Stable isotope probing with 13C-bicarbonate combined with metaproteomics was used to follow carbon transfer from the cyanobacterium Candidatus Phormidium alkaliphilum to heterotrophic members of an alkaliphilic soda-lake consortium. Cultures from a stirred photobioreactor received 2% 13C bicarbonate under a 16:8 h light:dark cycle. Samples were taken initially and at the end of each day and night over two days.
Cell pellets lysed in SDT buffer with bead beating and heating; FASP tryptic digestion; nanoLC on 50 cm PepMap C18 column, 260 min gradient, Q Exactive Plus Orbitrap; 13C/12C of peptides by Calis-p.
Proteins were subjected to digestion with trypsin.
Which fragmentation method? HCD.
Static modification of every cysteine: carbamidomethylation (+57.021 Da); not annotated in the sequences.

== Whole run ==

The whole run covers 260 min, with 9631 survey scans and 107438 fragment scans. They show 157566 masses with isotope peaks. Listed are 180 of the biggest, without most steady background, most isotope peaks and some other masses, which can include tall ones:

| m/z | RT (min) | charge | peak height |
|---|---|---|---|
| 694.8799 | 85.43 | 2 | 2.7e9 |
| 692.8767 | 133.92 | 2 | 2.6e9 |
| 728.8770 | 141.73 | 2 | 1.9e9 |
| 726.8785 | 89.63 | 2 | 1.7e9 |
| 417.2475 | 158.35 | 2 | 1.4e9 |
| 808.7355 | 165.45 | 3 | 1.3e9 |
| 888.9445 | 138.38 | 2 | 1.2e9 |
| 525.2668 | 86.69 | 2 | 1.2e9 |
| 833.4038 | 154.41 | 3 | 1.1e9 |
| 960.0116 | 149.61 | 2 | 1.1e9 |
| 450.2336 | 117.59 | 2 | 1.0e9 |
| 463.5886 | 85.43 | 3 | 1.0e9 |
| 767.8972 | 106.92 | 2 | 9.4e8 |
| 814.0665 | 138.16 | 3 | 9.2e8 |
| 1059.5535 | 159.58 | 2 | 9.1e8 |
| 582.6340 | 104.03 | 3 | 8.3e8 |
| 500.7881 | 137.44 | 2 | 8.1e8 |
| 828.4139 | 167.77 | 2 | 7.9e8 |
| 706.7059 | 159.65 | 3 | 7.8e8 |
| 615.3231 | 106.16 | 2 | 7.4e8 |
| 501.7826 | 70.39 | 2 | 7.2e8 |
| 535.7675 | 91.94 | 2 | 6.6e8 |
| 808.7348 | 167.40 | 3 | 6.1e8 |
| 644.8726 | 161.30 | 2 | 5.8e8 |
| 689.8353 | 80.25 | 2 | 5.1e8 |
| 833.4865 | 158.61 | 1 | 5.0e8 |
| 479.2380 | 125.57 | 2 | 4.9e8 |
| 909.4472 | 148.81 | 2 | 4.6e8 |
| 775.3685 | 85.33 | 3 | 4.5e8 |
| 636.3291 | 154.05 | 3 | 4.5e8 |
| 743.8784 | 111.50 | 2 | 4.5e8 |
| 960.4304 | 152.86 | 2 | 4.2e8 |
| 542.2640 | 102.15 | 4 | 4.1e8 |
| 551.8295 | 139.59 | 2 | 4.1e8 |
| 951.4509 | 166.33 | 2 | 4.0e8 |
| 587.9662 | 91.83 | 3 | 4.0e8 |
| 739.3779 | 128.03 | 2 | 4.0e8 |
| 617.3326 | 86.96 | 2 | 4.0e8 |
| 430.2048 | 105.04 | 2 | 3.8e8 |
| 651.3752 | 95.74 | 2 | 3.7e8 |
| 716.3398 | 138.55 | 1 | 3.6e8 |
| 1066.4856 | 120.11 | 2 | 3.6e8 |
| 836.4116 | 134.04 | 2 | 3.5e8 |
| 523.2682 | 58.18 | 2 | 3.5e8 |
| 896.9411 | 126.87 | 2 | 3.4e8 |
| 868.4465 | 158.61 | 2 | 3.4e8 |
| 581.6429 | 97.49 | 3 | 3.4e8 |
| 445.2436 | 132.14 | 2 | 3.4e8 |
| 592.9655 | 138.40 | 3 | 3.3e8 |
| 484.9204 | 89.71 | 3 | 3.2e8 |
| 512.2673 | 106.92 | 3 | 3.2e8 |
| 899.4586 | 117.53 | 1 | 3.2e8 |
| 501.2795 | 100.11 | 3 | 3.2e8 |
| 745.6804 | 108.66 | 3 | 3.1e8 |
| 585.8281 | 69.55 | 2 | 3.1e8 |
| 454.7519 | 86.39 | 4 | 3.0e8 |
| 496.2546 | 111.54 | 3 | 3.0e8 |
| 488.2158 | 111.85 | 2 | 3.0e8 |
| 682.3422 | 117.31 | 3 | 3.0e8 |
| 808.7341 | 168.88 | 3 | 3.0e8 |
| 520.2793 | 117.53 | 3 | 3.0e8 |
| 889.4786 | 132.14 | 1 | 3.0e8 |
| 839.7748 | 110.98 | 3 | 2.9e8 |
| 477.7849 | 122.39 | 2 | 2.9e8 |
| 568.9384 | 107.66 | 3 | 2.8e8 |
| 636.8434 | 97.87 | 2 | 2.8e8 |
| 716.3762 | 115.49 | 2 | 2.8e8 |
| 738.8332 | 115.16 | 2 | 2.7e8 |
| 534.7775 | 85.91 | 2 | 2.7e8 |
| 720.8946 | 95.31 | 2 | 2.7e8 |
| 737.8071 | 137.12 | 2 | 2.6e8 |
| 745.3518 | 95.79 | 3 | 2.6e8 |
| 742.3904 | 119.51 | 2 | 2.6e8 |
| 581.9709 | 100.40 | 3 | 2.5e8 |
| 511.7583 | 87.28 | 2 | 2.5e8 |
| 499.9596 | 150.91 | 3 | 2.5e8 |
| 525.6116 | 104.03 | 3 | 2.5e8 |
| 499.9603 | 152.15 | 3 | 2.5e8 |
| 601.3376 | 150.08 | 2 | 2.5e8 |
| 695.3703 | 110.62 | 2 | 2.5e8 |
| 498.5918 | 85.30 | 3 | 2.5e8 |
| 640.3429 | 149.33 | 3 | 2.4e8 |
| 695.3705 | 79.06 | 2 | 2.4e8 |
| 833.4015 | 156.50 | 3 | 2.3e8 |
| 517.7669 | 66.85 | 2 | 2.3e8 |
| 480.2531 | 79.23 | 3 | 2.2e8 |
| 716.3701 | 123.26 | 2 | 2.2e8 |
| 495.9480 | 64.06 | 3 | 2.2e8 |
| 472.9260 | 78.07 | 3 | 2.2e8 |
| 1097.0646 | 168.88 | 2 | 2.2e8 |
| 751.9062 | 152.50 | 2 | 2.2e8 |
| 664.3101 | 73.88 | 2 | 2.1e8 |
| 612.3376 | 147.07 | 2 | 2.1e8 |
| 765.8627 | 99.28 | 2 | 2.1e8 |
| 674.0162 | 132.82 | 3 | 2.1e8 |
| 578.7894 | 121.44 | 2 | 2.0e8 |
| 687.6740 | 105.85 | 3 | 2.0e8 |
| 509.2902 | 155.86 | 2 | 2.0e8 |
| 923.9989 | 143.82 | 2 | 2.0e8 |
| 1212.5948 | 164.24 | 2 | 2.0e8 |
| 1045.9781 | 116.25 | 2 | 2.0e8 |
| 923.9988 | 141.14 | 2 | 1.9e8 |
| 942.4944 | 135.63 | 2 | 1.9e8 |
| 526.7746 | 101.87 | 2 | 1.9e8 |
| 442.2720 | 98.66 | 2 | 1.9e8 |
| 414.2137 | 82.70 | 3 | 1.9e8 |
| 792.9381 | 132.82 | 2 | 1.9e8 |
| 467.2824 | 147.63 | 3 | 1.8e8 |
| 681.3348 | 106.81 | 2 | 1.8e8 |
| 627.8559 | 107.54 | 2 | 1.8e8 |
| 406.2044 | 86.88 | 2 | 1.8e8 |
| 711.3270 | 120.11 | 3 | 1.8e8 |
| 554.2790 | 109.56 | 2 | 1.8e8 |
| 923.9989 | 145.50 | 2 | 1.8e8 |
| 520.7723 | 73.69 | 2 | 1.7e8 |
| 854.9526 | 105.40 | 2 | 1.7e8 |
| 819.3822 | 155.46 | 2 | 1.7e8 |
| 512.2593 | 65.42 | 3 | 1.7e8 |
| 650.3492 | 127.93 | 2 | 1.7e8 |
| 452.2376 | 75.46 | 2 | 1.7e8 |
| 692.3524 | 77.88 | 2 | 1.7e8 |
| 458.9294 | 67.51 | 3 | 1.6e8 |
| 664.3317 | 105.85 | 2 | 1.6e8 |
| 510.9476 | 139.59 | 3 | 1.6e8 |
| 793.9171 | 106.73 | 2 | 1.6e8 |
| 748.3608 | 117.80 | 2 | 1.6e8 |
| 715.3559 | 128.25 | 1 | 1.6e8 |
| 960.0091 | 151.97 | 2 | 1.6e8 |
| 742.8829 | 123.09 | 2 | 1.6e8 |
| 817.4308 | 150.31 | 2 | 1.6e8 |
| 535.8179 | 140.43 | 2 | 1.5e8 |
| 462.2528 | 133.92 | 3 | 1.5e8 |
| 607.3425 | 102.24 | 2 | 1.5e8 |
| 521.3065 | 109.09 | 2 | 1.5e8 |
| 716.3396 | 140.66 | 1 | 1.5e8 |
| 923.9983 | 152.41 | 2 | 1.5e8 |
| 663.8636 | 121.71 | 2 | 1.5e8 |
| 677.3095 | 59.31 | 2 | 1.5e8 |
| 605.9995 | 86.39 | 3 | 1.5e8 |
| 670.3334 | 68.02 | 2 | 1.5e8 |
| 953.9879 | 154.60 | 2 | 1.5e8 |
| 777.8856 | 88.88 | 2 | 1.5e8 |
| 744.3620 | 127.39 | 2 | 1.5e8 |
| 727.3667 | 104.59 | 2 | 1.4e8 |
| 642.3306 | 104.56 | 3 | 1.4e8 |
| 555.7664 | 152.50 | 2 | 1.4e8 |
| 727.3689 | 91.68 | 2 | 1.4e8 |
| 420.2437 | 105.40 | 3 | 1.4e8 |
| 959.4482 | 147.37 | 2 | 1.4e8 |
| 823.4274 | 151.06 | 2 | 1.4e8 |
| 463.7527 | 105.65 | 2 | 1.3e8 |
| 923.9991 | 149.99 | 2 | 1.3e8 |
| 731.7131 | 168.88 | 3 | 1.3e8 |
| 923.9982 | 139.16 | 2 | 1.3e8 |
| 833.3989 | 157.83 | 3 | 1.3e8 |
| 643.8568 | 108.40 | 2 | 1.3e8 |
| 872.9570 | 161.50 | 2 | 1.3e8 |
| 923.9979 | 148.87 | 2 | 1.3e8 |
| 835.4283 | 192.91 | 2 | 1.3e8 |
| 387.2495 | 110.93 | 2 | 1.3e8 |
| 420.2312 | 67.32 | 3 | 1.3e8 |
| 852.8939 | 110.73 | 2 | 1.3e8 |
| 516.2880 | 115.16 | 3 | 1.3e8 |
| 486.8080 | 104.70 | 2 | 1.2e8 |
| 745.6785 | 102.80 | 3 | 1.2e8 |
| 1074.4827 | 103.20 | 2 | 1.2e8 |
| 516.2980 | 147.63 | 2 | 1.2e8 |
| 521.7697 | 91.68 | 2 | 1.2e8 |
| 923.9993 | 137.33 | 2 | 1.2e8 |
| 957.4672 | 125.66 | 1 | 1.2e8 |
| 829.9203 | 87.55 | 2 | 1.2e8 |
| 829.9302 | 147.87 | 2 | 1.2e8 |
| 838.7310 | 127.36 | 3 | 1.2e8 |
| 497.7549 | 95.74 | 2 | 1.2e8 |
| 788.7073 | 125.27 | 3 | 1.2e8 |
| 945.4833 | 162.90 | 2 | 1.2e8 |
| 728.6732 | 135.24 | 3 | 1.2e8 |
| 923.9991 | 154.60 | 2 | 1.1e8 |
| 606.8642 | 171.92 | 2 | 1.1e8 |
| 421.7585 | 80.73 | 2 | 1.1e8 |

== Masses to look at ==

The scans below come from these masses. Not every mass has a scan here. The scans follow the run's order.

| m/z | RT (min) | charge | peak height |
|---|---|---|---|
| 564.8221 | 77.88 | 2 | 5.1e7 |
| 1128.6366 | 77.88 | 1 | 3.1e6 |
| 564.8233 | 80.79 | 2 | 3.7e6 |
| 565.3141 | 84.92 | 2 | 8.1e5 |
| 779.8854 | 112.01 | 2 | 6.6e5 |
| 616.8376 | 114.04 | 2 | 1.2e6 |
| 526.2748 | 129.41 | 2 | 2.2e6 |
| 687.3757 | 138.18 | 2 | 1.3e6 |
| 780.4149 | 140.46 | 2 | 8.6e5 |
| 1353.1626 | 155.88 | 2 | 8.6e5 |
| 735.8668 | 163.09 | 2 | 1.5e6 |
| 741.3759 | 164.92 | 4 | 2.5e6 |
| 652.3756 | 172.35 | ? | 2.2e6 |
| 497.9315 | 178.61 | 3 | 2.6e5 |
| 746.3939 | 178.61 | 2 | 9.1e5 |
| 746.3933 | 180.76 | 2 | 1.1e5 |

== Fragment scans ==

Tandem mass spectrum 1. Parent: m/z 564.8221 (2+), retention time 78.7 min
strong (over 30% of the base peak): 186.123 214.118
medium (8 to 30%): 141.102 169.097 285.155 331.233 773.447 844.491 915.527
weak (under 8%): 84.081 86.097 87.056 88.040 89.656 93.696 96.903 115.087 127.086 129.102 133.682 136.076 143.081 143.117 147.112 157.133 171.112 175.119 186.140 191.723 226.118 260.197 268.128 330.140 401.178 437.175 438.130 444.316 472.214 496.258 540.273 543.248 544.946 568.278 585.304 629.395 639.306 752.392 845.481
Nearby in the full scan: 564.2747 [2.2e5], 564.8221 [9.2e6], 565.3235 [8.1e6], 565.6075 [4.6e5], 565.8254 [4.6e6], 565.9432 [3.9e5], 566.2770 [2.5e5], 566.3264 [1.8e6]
Rank 1: NVAAGSNAIALK, probability 0.99
Labelled peaks:
- 84.081: K-NH3 immonium
- 86.097: L/I immonium
- 87.056: a1
- 115.087: AA-CO internal
- 129.102: y1-H2O
- 143.081: AA internal
- 143.117: VA-CO internal
- 147.112: y1
- 171.112: VA internal
- 186.123: a2
- 214.118: b2
- 260.197: y2
- 268.128: b3-NH3
- 285.155: b3
- 330.140: AGSN internal
- 331.233: y3
- 444.316: y4
- 629.395: y6
- 773.447: y8
- 844.491: y9
- 915.527: y10

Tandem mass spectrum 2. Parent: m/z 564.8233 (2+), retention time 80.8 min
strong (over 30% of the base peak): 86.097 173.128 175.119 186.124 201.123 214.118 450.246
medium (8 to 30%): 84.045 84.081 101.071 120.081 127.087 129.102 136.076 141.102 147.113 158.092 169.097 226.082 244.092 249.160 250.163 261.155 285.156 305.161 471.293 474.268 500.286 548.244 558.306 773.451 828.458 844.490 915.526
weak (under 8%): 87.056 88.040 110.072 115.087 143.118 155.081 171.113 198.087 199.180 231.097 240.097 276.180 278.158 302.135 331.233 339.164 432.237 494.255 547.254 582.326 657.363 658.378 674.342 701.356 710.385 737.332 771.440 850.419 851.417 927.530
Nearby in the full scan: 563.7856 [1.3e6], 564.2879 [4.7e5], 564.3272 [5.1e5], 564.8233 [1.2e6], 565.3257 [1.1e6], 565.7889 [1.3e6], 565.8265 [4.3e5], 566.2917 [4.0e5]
Same precursor as scan 1, but 2 min later. Recurring here: scan 1's b2, b3, y1, y3, y8, y9 and y10.
Rank 1: NVAAGSNAIALK, probability 0.90
Labelled peaks:
- 84.081: K-NH3 immonium
- 86.097: L/I immonium
- 87.056: a1
- 129.102: y1-H2O
- 147.113: y1
- 186.124: a2
- 214.118: b2
- 285.156: b3
- 331.233: y3
- 339.164: b4-NH3
- 773.451: y8
- 844.490: y9
- 915.526: y10

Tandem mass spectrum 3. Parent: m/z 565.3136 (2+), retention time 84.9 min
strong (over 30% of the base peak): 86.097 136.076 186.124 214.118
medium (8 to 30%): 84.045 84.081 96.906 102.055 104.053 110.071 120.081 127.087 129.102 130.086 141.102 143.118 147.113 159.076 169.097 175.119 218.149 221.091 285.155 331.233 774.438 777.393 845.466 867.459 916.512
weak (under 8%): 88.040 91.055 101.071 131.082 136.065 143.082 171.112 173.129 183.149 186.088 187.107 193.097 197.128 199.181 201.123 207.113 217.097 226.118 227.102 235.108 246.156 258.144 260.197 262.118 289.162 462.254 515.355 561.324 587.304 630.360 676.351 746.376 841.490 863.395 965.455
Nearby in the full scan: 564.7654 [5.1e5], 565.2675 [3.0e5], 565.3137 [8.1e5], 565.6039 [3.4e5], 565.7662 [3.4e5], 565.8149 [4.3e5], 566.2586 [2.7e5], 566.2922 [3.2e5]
Against scan 2, this peptide measures about 0.98 Da heavier. Shared peaks include scan 2's b2, b3, y1 and y3. Moved by the same mass: that scan's y8 to 774.438, y9 to 845.466, y10 to 916.512.
Rank 1: NVAAGSN(+0.98)AIALK, probability 0.95
Labelled peaks:
- 84.081: K-NH3 immonium
- 86.097: L/I immonium
- 129.102: y1-H2O
- 130.086: y1-NH3
- 147.113: y1
- 186.124: a2
- 214.118: b2
- 260.197: y2
- 285.155: b3
- 331.233: y3
- 515.355: y5
- 774.438: y8
- 845.466: y9
- 916.512: y10

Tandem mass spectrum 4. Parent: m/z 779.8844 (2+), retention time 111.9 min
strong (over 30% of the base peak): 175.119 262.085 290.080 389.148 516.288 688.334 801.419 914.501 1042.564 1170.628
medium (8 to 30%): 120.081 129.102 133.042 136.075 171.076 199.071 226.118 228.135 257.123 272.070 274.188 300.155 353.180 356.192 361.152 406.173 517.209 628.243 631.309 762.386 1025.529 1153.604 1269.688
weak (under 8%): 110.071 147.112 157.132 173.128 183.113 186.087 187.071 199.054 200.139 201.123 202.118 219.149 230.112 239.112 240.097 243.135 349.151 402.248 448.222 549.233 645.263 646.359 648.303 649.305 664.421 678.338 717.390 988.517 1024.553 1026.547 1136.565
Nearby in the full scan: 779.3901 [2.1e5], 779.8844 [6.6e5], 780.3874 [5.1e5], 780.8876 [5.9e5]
Rank 1: CEVQQLLGDNQVR, probability 0.99
Labelled peaks:
- 133.042: a1
- 175.119: y1
- 200.139: VQ-CO internal
- 228.135: VQ internal
- 257.123: QQ internal
- 262.085: a2
- 272.070: b2-H2O
- 274.188: y2
- 290.080: b2
- 356.192: VQQ internal
- 361.152: a3
- 389.148: b3
- 402.248: y3
- 516.288: y4
- 517.209: b4
- 628.243: b5-NH3
- 631.309: y5
- 645.263: b5
- 688.334: y6
- 801.419: y7
- 914.501: y8
- 1024.553: y9-H2O
- 1025.529: y9-NH3
- 1042.564: y9
- 1153.604: y10-NH3
- 1170.628: y10
- 1269.688: y11

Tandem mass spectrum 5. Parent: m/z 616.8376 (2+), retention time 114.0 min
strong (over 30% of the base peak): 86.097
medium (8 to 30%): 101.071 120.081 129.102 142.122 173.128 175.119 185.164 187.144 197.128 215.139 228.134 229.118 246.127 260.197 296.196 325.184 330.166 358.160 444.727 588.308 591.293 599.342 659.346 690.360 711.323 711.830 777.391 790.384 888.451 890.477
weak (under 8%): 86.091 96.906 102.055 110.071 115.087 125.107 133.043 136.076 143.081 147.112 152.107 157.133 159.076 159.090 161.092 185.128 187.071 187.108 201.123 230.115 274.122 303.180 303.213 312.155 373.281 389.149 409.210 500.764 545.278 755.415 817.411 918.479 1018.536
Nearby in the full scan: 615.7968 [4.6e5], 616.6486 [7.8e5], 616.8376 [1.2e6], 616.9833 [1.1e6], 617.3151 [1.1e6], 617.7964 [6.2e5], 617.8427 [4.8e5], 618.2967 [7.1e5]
Rank 1: LTQLSVGVMER, probability 0.99
Labelled peaks:
- 86.097: L/I immonium
- 101.071: Q immonium
- 102.055: E immonium
- 175.119: y1
- 187.144: a2
- 197.128: b2-H2O
- 215.139: b2
- 325.184: b3-H2O
- 500.764: y9-H2O++
- 591.293: y5
- 690.360: y6
- 777.391: y7
- 890.477: y8
- 1018.536: y9

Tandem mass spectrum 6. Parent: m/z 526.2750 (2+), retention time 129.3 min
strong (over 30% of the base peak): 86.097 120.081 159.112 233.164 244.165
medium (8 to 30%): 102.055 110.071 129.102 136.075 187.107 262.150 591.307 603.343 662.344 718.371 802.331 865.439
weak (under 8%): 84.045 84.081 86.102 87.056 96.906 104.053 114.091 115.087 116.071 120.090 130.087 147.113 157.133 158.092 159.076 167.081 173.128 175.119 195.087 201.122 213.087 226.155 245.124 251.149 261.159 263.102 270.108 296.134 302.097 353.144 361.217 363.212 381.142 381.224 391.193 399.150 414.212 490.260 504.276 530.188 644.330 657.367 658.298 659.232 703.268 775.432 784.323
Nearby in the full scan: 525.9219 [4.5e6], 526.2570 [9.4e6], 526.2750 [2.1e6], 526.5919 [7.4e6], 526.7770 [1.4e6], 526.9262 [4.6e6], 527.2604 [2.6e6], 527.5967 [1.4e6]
Rank 1: SVFDLESVR, probability 0.95
Labelled peaks:
- 84.045: E-H2O immonium
- 86.097: L/I immonium
- 102.055: E immonium
- 120.081: F immonium
- 158.092: y1-NH3
- 159.112: a2
- 175.119: y1
- 187.107: b2
- 263.102: FD internal
- 361.217: y3
- 490.260: y4
- 603.343: y5
- 718.371: y6
- 865.439: y7
Another precursor seems to contribute: GHTYEDVLASIESR/3 at m/z 526.26, with b2 195.087, y2 262.150, b3 296.134, y3 391.193, y4 504.276, y5 591.307, y6 662.344, b6 703.268, y7 775.432, b7 802.331

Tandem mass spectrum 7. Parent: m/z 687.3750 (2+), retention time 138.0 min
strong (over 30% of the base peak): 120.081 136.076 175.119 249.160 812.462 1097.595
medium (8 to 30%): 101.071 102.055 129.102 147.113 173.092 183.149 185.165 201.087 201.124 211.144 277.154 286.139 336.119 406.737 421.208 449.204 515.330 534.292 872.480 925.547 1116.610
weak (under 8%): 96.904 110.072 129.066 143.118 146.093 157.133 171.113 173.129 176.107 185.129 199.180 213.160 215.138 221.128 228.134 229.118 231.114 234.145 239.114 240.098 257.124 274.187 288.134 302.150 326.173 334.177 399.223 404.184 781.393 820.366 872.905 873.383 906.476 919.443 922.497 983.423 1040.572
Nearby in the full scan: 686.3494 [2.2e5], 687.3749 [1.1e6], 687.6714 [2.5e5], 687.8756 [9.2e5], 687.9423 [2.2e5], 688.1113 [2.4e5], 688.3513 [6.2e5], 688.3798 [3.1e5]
Rank 1: LYGDLPAEQLVR, probability 0.99
Labelled peaks:
- 101.071: Q immonium
- 102.055: E immonium
- 136.076: Y immonium
- 173.092: AE-CO internal
- 175.119: y1
- 183.149: LP-CO internal
- 185.165: LV-CO internal
- 201.087: AE internal
- 201.124: DL-CO internal
- 211.144: LP internal
- 213.160: LV internal
- 229.118: DL internal
- 249.160: a2
- 274.187: y2
- 277.154: b2
- 286.139: GDL internal
- 326.173: DLP internal
- 334.177: b3
- 336.119: YGD internal
- 406.737: y7++
- 421.208: a4
- 449.204: b4
- 515.330: y4
- 812.462: y7
- 925.547: y8
- 1040.572: y9
- 1097.595: y10

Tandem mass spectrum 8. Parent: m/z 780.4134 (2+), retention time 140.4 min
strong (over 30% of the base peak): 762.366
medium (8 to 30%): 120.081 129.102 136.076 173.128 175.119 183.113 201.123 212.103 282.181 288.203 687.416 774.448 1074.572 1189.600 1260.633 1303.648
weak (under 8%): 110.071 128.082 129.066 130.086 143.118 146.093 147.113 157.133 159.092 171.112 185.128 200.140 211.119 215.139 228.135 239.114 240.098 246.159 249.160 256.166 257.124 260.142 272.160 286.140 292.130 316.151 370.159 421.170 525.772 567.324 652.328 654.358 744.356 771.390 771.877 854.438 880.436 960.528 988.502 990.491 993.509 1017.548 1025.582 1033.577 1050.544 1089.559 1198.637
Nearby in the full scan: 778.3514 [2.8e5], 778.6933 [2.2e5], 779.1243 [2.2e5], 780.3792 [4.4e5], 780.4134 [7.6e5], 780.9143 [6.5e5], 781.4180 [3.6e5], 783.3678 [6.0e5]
Rank 1: VTVADGGWSGQTLLR, probability 0.99
Labelled peaks:
- 159.092: W immonium
- 173.128: a2
- 175.119: y1
- 183.113: b2-H2O
- 201.123: b2
- 272.160: TVA internal
- 282.181: b3-H2O
- 286.140: VAD internal
- 288.203: y2
- 687.416: y6
- 774.448: y7
- 960.528: y8
- 1017.548: y9
- 1074.572: y10
- 1189.600: y11
- 1260.633: y12

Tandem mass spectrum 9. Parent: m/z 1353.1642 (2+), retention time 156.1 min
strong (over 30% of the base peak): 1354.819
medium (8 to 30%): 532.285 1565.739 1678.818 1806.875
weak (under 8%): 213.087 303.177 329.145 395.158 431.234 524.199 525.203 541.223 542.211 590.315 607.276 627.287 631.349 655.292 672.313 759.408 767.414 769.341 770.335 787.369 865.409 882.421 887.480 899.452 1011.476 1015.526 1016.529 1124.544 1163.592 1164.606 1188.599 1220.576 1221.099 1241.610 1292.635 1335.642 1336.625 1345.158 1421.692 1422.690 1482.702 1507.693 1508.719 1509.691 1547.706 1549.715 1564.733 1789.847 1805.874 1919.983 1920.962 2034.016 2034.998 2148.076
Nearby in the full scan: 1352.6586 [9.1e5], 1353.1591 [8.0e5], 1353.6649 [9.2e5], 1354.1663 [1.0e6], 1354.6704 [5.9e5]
Rank 1: QAETELNIQLGSEEFQ(+0.98)QQVTQQR, probability 0.85
Labelled peaks:
- 303.177: y2
- 329.145: b3
- 431.234: y3
- 532.285: y4
- 541.223: b5-H2O
- 542.211: b5-NH3
- 631.349: y5
- 655.292: b6-NH3
- 672.313: b6
- 759.408: y6
- 769.341: b7-NH3
- 882.421: b8-NH3
- 887.480: y7
- 899.452: b8
- 1016.529: y8
- 1163.592: y9
- 1164.606: y9 isotope
- 1292.635: y10
- 1421.692: y11
- 1508.719: y12
- 1547.706: y13-H2O
- 1565.739: y13
- 1678.818: y14
- 1789.847: y15-NH3
- 1806.875: y15
- 1919.983: y16
- 2034.016: y17

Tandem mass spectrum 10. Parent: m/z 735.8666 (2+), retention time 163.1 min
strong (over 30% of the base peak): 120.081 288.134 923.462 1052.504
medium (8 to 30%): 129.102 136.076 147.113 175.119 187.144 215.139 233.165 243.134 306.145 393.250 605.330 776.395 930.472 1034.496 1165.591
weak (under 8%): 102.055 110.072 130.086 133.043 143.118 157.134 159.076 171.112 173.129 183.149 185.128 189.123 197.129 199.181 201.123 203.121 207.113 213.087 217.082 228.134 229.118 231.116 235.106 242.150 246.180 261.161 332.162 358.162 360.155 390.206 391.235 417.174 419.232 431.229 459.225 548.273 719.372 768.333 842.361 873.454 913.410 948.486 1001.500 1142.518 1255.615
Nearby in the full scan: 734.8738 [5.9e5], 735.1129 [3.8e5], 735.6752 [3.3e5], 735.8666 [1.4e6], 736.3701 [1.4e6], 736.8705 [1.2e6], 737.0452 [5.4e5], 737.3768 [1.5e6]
Rank 1: ASFIEFGNPDFVK, probability 0.99
Labelled peaks:
- 102.055: E immonium
- 120.081: F immonium
- 129.102: y1-H2O
- 130.086: y1-NH3
- 147.113: y1
- 159.076: b2
- 207.113: SF-CO internal
- 213.087: PD internal
- 215.139: IE-CO internal
- 233.165: FI-CO internal
- 235.106: SF internal
- 243.134: IE internal
- 246.180: y2
- 261.161: FI internal
- 288.134: b3-H2O
- 306.145: b3
- 360.155: PDF internal
- 390.206: FIE internal
- 391.235: a4
- 393.250: y3
- 419.232: b4
- 459.225: PDFV internal
- 548.273: b5
- 605.330: y5
- 719.372: y6
- 776.395: y7
- 923.462: y8
- 1034.496: y9-H2O
- 1052.504: y9
- 1165.591: y10

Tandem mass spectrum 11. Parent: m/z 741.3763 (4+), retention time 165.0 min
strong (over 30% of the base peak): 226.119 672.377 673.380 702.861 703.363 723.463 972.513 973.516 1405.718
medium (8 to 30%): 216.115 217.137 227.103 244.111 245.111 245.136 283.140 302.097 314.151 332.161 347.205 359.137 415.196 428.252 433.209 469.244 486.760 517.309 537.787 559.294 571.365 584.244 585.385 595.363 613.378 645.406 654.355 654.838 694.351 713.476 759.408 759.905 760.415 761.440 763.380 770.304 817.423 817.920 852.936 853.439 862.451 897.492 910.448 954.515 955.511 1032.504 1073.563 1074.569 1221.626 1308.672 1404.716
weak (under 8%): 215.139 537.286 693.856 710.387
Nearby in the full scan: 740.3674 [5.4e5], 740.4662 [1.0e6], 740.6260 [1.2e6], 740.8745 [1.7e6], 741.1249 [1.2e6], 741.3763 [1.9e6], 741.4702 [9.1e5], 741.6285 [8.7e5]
Rank 1: not identified

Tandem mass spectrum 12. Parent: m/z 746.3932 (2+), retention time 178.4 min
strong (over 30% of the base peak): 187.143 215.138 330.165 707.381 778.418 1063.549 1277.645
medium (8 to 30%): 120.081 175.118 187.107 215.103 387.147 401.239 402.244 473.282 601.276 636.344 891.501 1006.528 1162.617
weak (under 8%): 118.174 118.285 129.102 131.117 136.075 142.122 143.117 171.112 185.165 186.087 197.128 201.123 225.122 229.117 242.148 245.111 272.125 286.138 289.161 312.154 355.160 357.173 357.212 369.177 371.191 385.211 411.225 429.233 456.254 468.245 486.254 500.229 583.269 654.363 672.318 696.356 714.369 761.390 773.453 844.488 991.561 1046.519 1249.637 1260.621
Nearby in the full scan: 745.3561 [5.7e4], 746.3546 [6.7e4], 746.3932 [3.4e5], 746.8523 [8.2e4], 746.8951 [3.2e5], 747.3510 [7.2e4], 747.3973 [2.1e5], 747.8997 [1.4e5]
Rank 1: TLDVGDIAAYALNR, probability 0.99
Labelled peaks:
- 136.075: Y immonium
- 175.118: y1
- 187.107: DV-CO internal
- 187.143: a2
- 197.128: b2-H2O
- 201.123: LD-CO internal
- 215.103: DV internal
- 215.138: b2
- 229.117: LD internal
- 272.125: DVG internal
- 286.138: GDI internal
- 289.161: y2
- 312.154: b3-H2O
- 330.165: b3
- 357.173: GDIA internal
- 371.191: DIAA internal
- 387.147: DVGD internal
- 401.239: a4
- 402.244: y3
- 411.225: b4-H2O
- 429.233: b4
- 456.254: y4-NH3
- 468.245: b5-H2O
- 473.282: y4
- 486.254: b5
- 583.269: b6-H2O
- 601.276: b6
- 636.344: y5
- 696.356: b7-H2O
- 707.381: y6
- 714.369: b7
- 761.390: y7-NH3
- 778.418: y7
- 891.501: y8
- 1006.528: y9
- 1046.519: y10-NH3
- 1063.549: y10
- 1162.617: y11
- 1260.621: y12-NH3
- 1277.645: y12

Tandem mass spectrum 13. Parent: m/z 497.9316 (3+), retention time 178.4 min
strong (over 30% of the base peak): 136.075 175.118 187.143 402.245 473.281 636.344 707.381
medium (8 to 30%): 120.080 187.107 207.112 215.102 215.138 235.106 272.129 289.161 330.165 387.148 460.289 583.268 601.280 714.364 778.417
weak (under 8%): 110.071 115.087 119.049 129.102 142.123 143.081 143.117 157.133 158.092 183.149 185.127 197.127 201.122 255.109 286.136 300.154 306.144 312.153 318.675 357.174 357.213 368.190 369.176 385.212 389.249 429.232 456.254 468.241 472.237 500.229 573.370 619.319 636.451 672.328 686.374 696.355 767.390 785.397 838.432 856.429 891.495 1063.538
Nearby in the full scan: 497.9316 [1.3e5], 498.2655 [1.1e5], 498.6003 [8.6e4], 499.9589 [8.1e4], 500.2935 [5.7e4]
The same neutral mass as scan 12, at another charge and at about the same time. The peaks in common include scan 12's y1, y2, y3, y4, y5, y6, y7 and y8.
Rank 1: TLDVGDIAAYALNR, probability 0.99
Labelled peaks:
- 115.087: AA-CO internal
- 136.075: Y immonium
- 143.081: AA internal
- 157.133: IA-CO internal
- 158.092: y1-NH3
- 175.118: y1
- 185.127: IA internal
- 187.107: DV-CO internal
- 187.143: a2
- 197.127: b2-H2O
- 207.112: AY-CO internal
- 215.102: DV internal
- 215.138: b2
- 235.106: AY internal
- 286.136: GDI internal
- 289.161: y2
- 300.154: DIA internal
- 306.144: AAY internal
- 312.153: b3-H2O
- 318.675: y5++
- 330.165: b3
- 357.174: GDIA internal
- 387.148: DVGD internal
- 402.245: y3
- 429.232: b4
- 456.254: y4-NH3
- 468.241: b5-H2O
- 473.281: y4
- 583.268: b6-H2O
- 601.280: b6
- 619.319: y5-NH3
- 636.344: y5
- 686.374: a7
- 696.355: b7-H2O
- 707.381: y6
- 714.364: b7
- 767.390: b8-H2O
- 778.417: y7
- 785.397: b8
- 838.432: b9-H2O
- 856.429: b9
- 891.495: y8

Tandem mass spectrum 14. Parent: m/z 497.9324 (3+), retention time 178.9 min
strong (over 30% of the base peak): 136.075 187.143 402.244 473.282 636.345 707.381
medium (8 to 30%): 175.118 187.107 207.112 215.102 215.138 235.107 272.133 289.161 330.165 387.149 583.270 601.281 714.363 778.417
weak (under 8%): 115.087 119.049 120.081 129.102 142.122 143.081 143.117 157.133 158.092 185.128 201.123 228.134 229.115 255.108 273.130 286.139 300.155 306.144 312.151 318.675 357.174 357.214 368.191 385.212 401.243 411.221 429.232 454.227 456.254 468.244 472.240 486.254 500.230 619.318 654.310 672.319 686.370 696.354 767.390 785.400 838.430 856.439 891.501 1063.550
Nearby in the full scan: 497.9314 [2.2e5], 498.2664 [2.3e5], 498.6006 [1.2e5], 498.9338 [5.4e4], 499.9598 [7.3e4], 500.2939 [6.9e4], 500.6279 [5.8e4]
The same precursor as scan 13. Shared peaks include scan 13's y2, y3, y4, y5, y5++, y6, y7 and y8.
Rank 1: TLDVGDIAAYALNR, probability 0.99
Labelled peaks:
- 115.087: AA-CO internal
- 136.075: Y immonium
- 143.081: AA internal
- 157.133: IA-CO internal
- 158.092: y1-NH3
- 175.118: y1
- 185.128: IA internal
- 187.107: DV-CO internal
- 187.143: a2
- 201.123: LD-CO internal
- 207.112: AY-CO internal
- 215.102: DV internal
- 215.138: b2
- 228.134: LN internal
- 229.115: LD internal
- 235.107: AY internal
- 272.133: y2-NH3
- 286.139: GDI internal
- 289.161: y2
- 300.155: DIA internal
- 306.144: AAY internal
- 312.151: b3-H2O
- 318.675: y5++
- 330.165: b3
- 357.174: GDIA internal
- 387.149: DVGD internal
- 402.244: y3
- 411.221: b4-H2O
- 429.232: b4
- 456.254: y4-NH3
- 468.244: b5-H2O
- 473.282: y4
- 486.254: b5
- 583.270: b6-H2O
- 601.281: b6
- 619.318: y5-NH3
- 636.345: y5
- 686.370: a7
- 696.354: b7-H2O
- 707.381: y6
- 714.363: b7
- 767.390: b8-H2O
- 778.417: y7
- 785.400: b8
- 838.430: b9-H2O
- 856.439: b9
- 891.501: y8
- 1063.550: y10

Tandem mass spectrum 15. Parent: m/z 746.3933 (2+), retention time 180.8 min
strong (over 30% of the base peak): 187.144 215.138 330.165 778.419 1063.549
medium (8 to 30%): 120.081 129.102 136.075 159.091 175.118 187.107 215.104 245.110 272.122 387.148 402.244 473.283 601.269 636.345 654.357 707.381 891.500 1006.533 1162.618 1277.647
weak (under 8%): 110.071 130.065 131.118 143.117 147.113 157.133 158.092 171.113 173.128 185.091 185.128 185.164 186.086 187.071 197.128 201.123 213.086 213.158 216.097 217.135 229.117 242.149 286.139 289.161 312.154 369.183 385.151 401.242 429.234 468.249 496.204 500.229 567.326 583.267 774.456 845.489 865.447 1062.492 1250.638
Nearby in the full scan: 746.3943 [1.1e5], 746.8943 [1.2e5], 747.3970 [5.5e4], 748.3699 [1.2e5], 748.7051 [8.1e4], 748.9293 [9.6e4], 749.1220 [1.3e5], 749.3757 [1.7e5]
The same precursor as scan 12, but 2 min later. The peaks in common include that scan's y5, y6, y7, y8, y9, y10, y11 and y12.
Rank 1: TLDVGDIAAYALNR, probability 0.99
Labelled peaks:
- 136.075: Y immonium
- 157.133: IA-CO internal
- 158.092: y1-NH3
- 175.118: y1
- 185.128: IA internal
- 187.107: DV-CO internal
- 187.144: a2
- 197.128: b2-H2O
- 201.123: LD-CO internal
- 215.104: DV internal
- 215.138: b2
- 229.117: LD internal
- 272.122: DVG internal
- 286.139: GDI internal
- 289.161: y2
- 312.154: b3-H2O
- 330.165: b3
- 387.148: DVGD internal
- 402.244: y3
- 429.234: b4
- 468.249: b5-H2O
- 473.283: y4
- 583.267: b6-H2O
- 636.345: y5
- 707.381: y6
- 778.419: y7
- 891.500: y8
- 1006.533: y9
- 1063.549: y10
- 1162.618: y11
- 1277.647: y12

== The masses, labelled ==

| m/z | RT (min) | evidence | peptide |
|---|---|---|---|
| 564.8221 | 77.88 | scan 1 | NVAAGSNAIALK |
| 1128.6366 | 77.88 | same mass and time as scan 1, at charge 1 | NVAAGSNAIALK |
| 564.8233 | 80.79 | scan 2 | NVAAGSNAIALK |
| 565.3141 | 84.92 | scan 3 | NVAAGSN(+0.98)AIALK |
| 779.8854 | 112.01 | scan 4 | CEVQQLLGDNQVR |
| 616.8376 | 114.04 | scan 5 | LTQLSVGVMER |
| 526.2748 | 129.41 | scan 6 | SVFDLESVR |
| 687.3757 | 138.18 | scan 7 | LYGDLPAEQLVR |
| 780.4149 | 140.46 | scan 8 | VTVADGGWSGQTLLR |
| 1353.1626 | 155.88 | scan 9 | QAETELNIQLGSEEFQ(+0.98)QQVTQQR |
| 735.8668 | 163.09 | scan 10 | ASFIEFGNPDFVK |
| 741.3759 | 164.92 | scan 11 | unassigned |
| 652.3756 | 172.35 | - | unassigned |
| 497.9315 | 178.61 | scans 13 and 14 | TLDVGDIAAYALNR |
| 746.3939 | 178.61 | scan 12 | TLDVGDIAAYALNR |
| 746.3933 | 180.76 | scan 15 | TLDVGDIAAYALNR |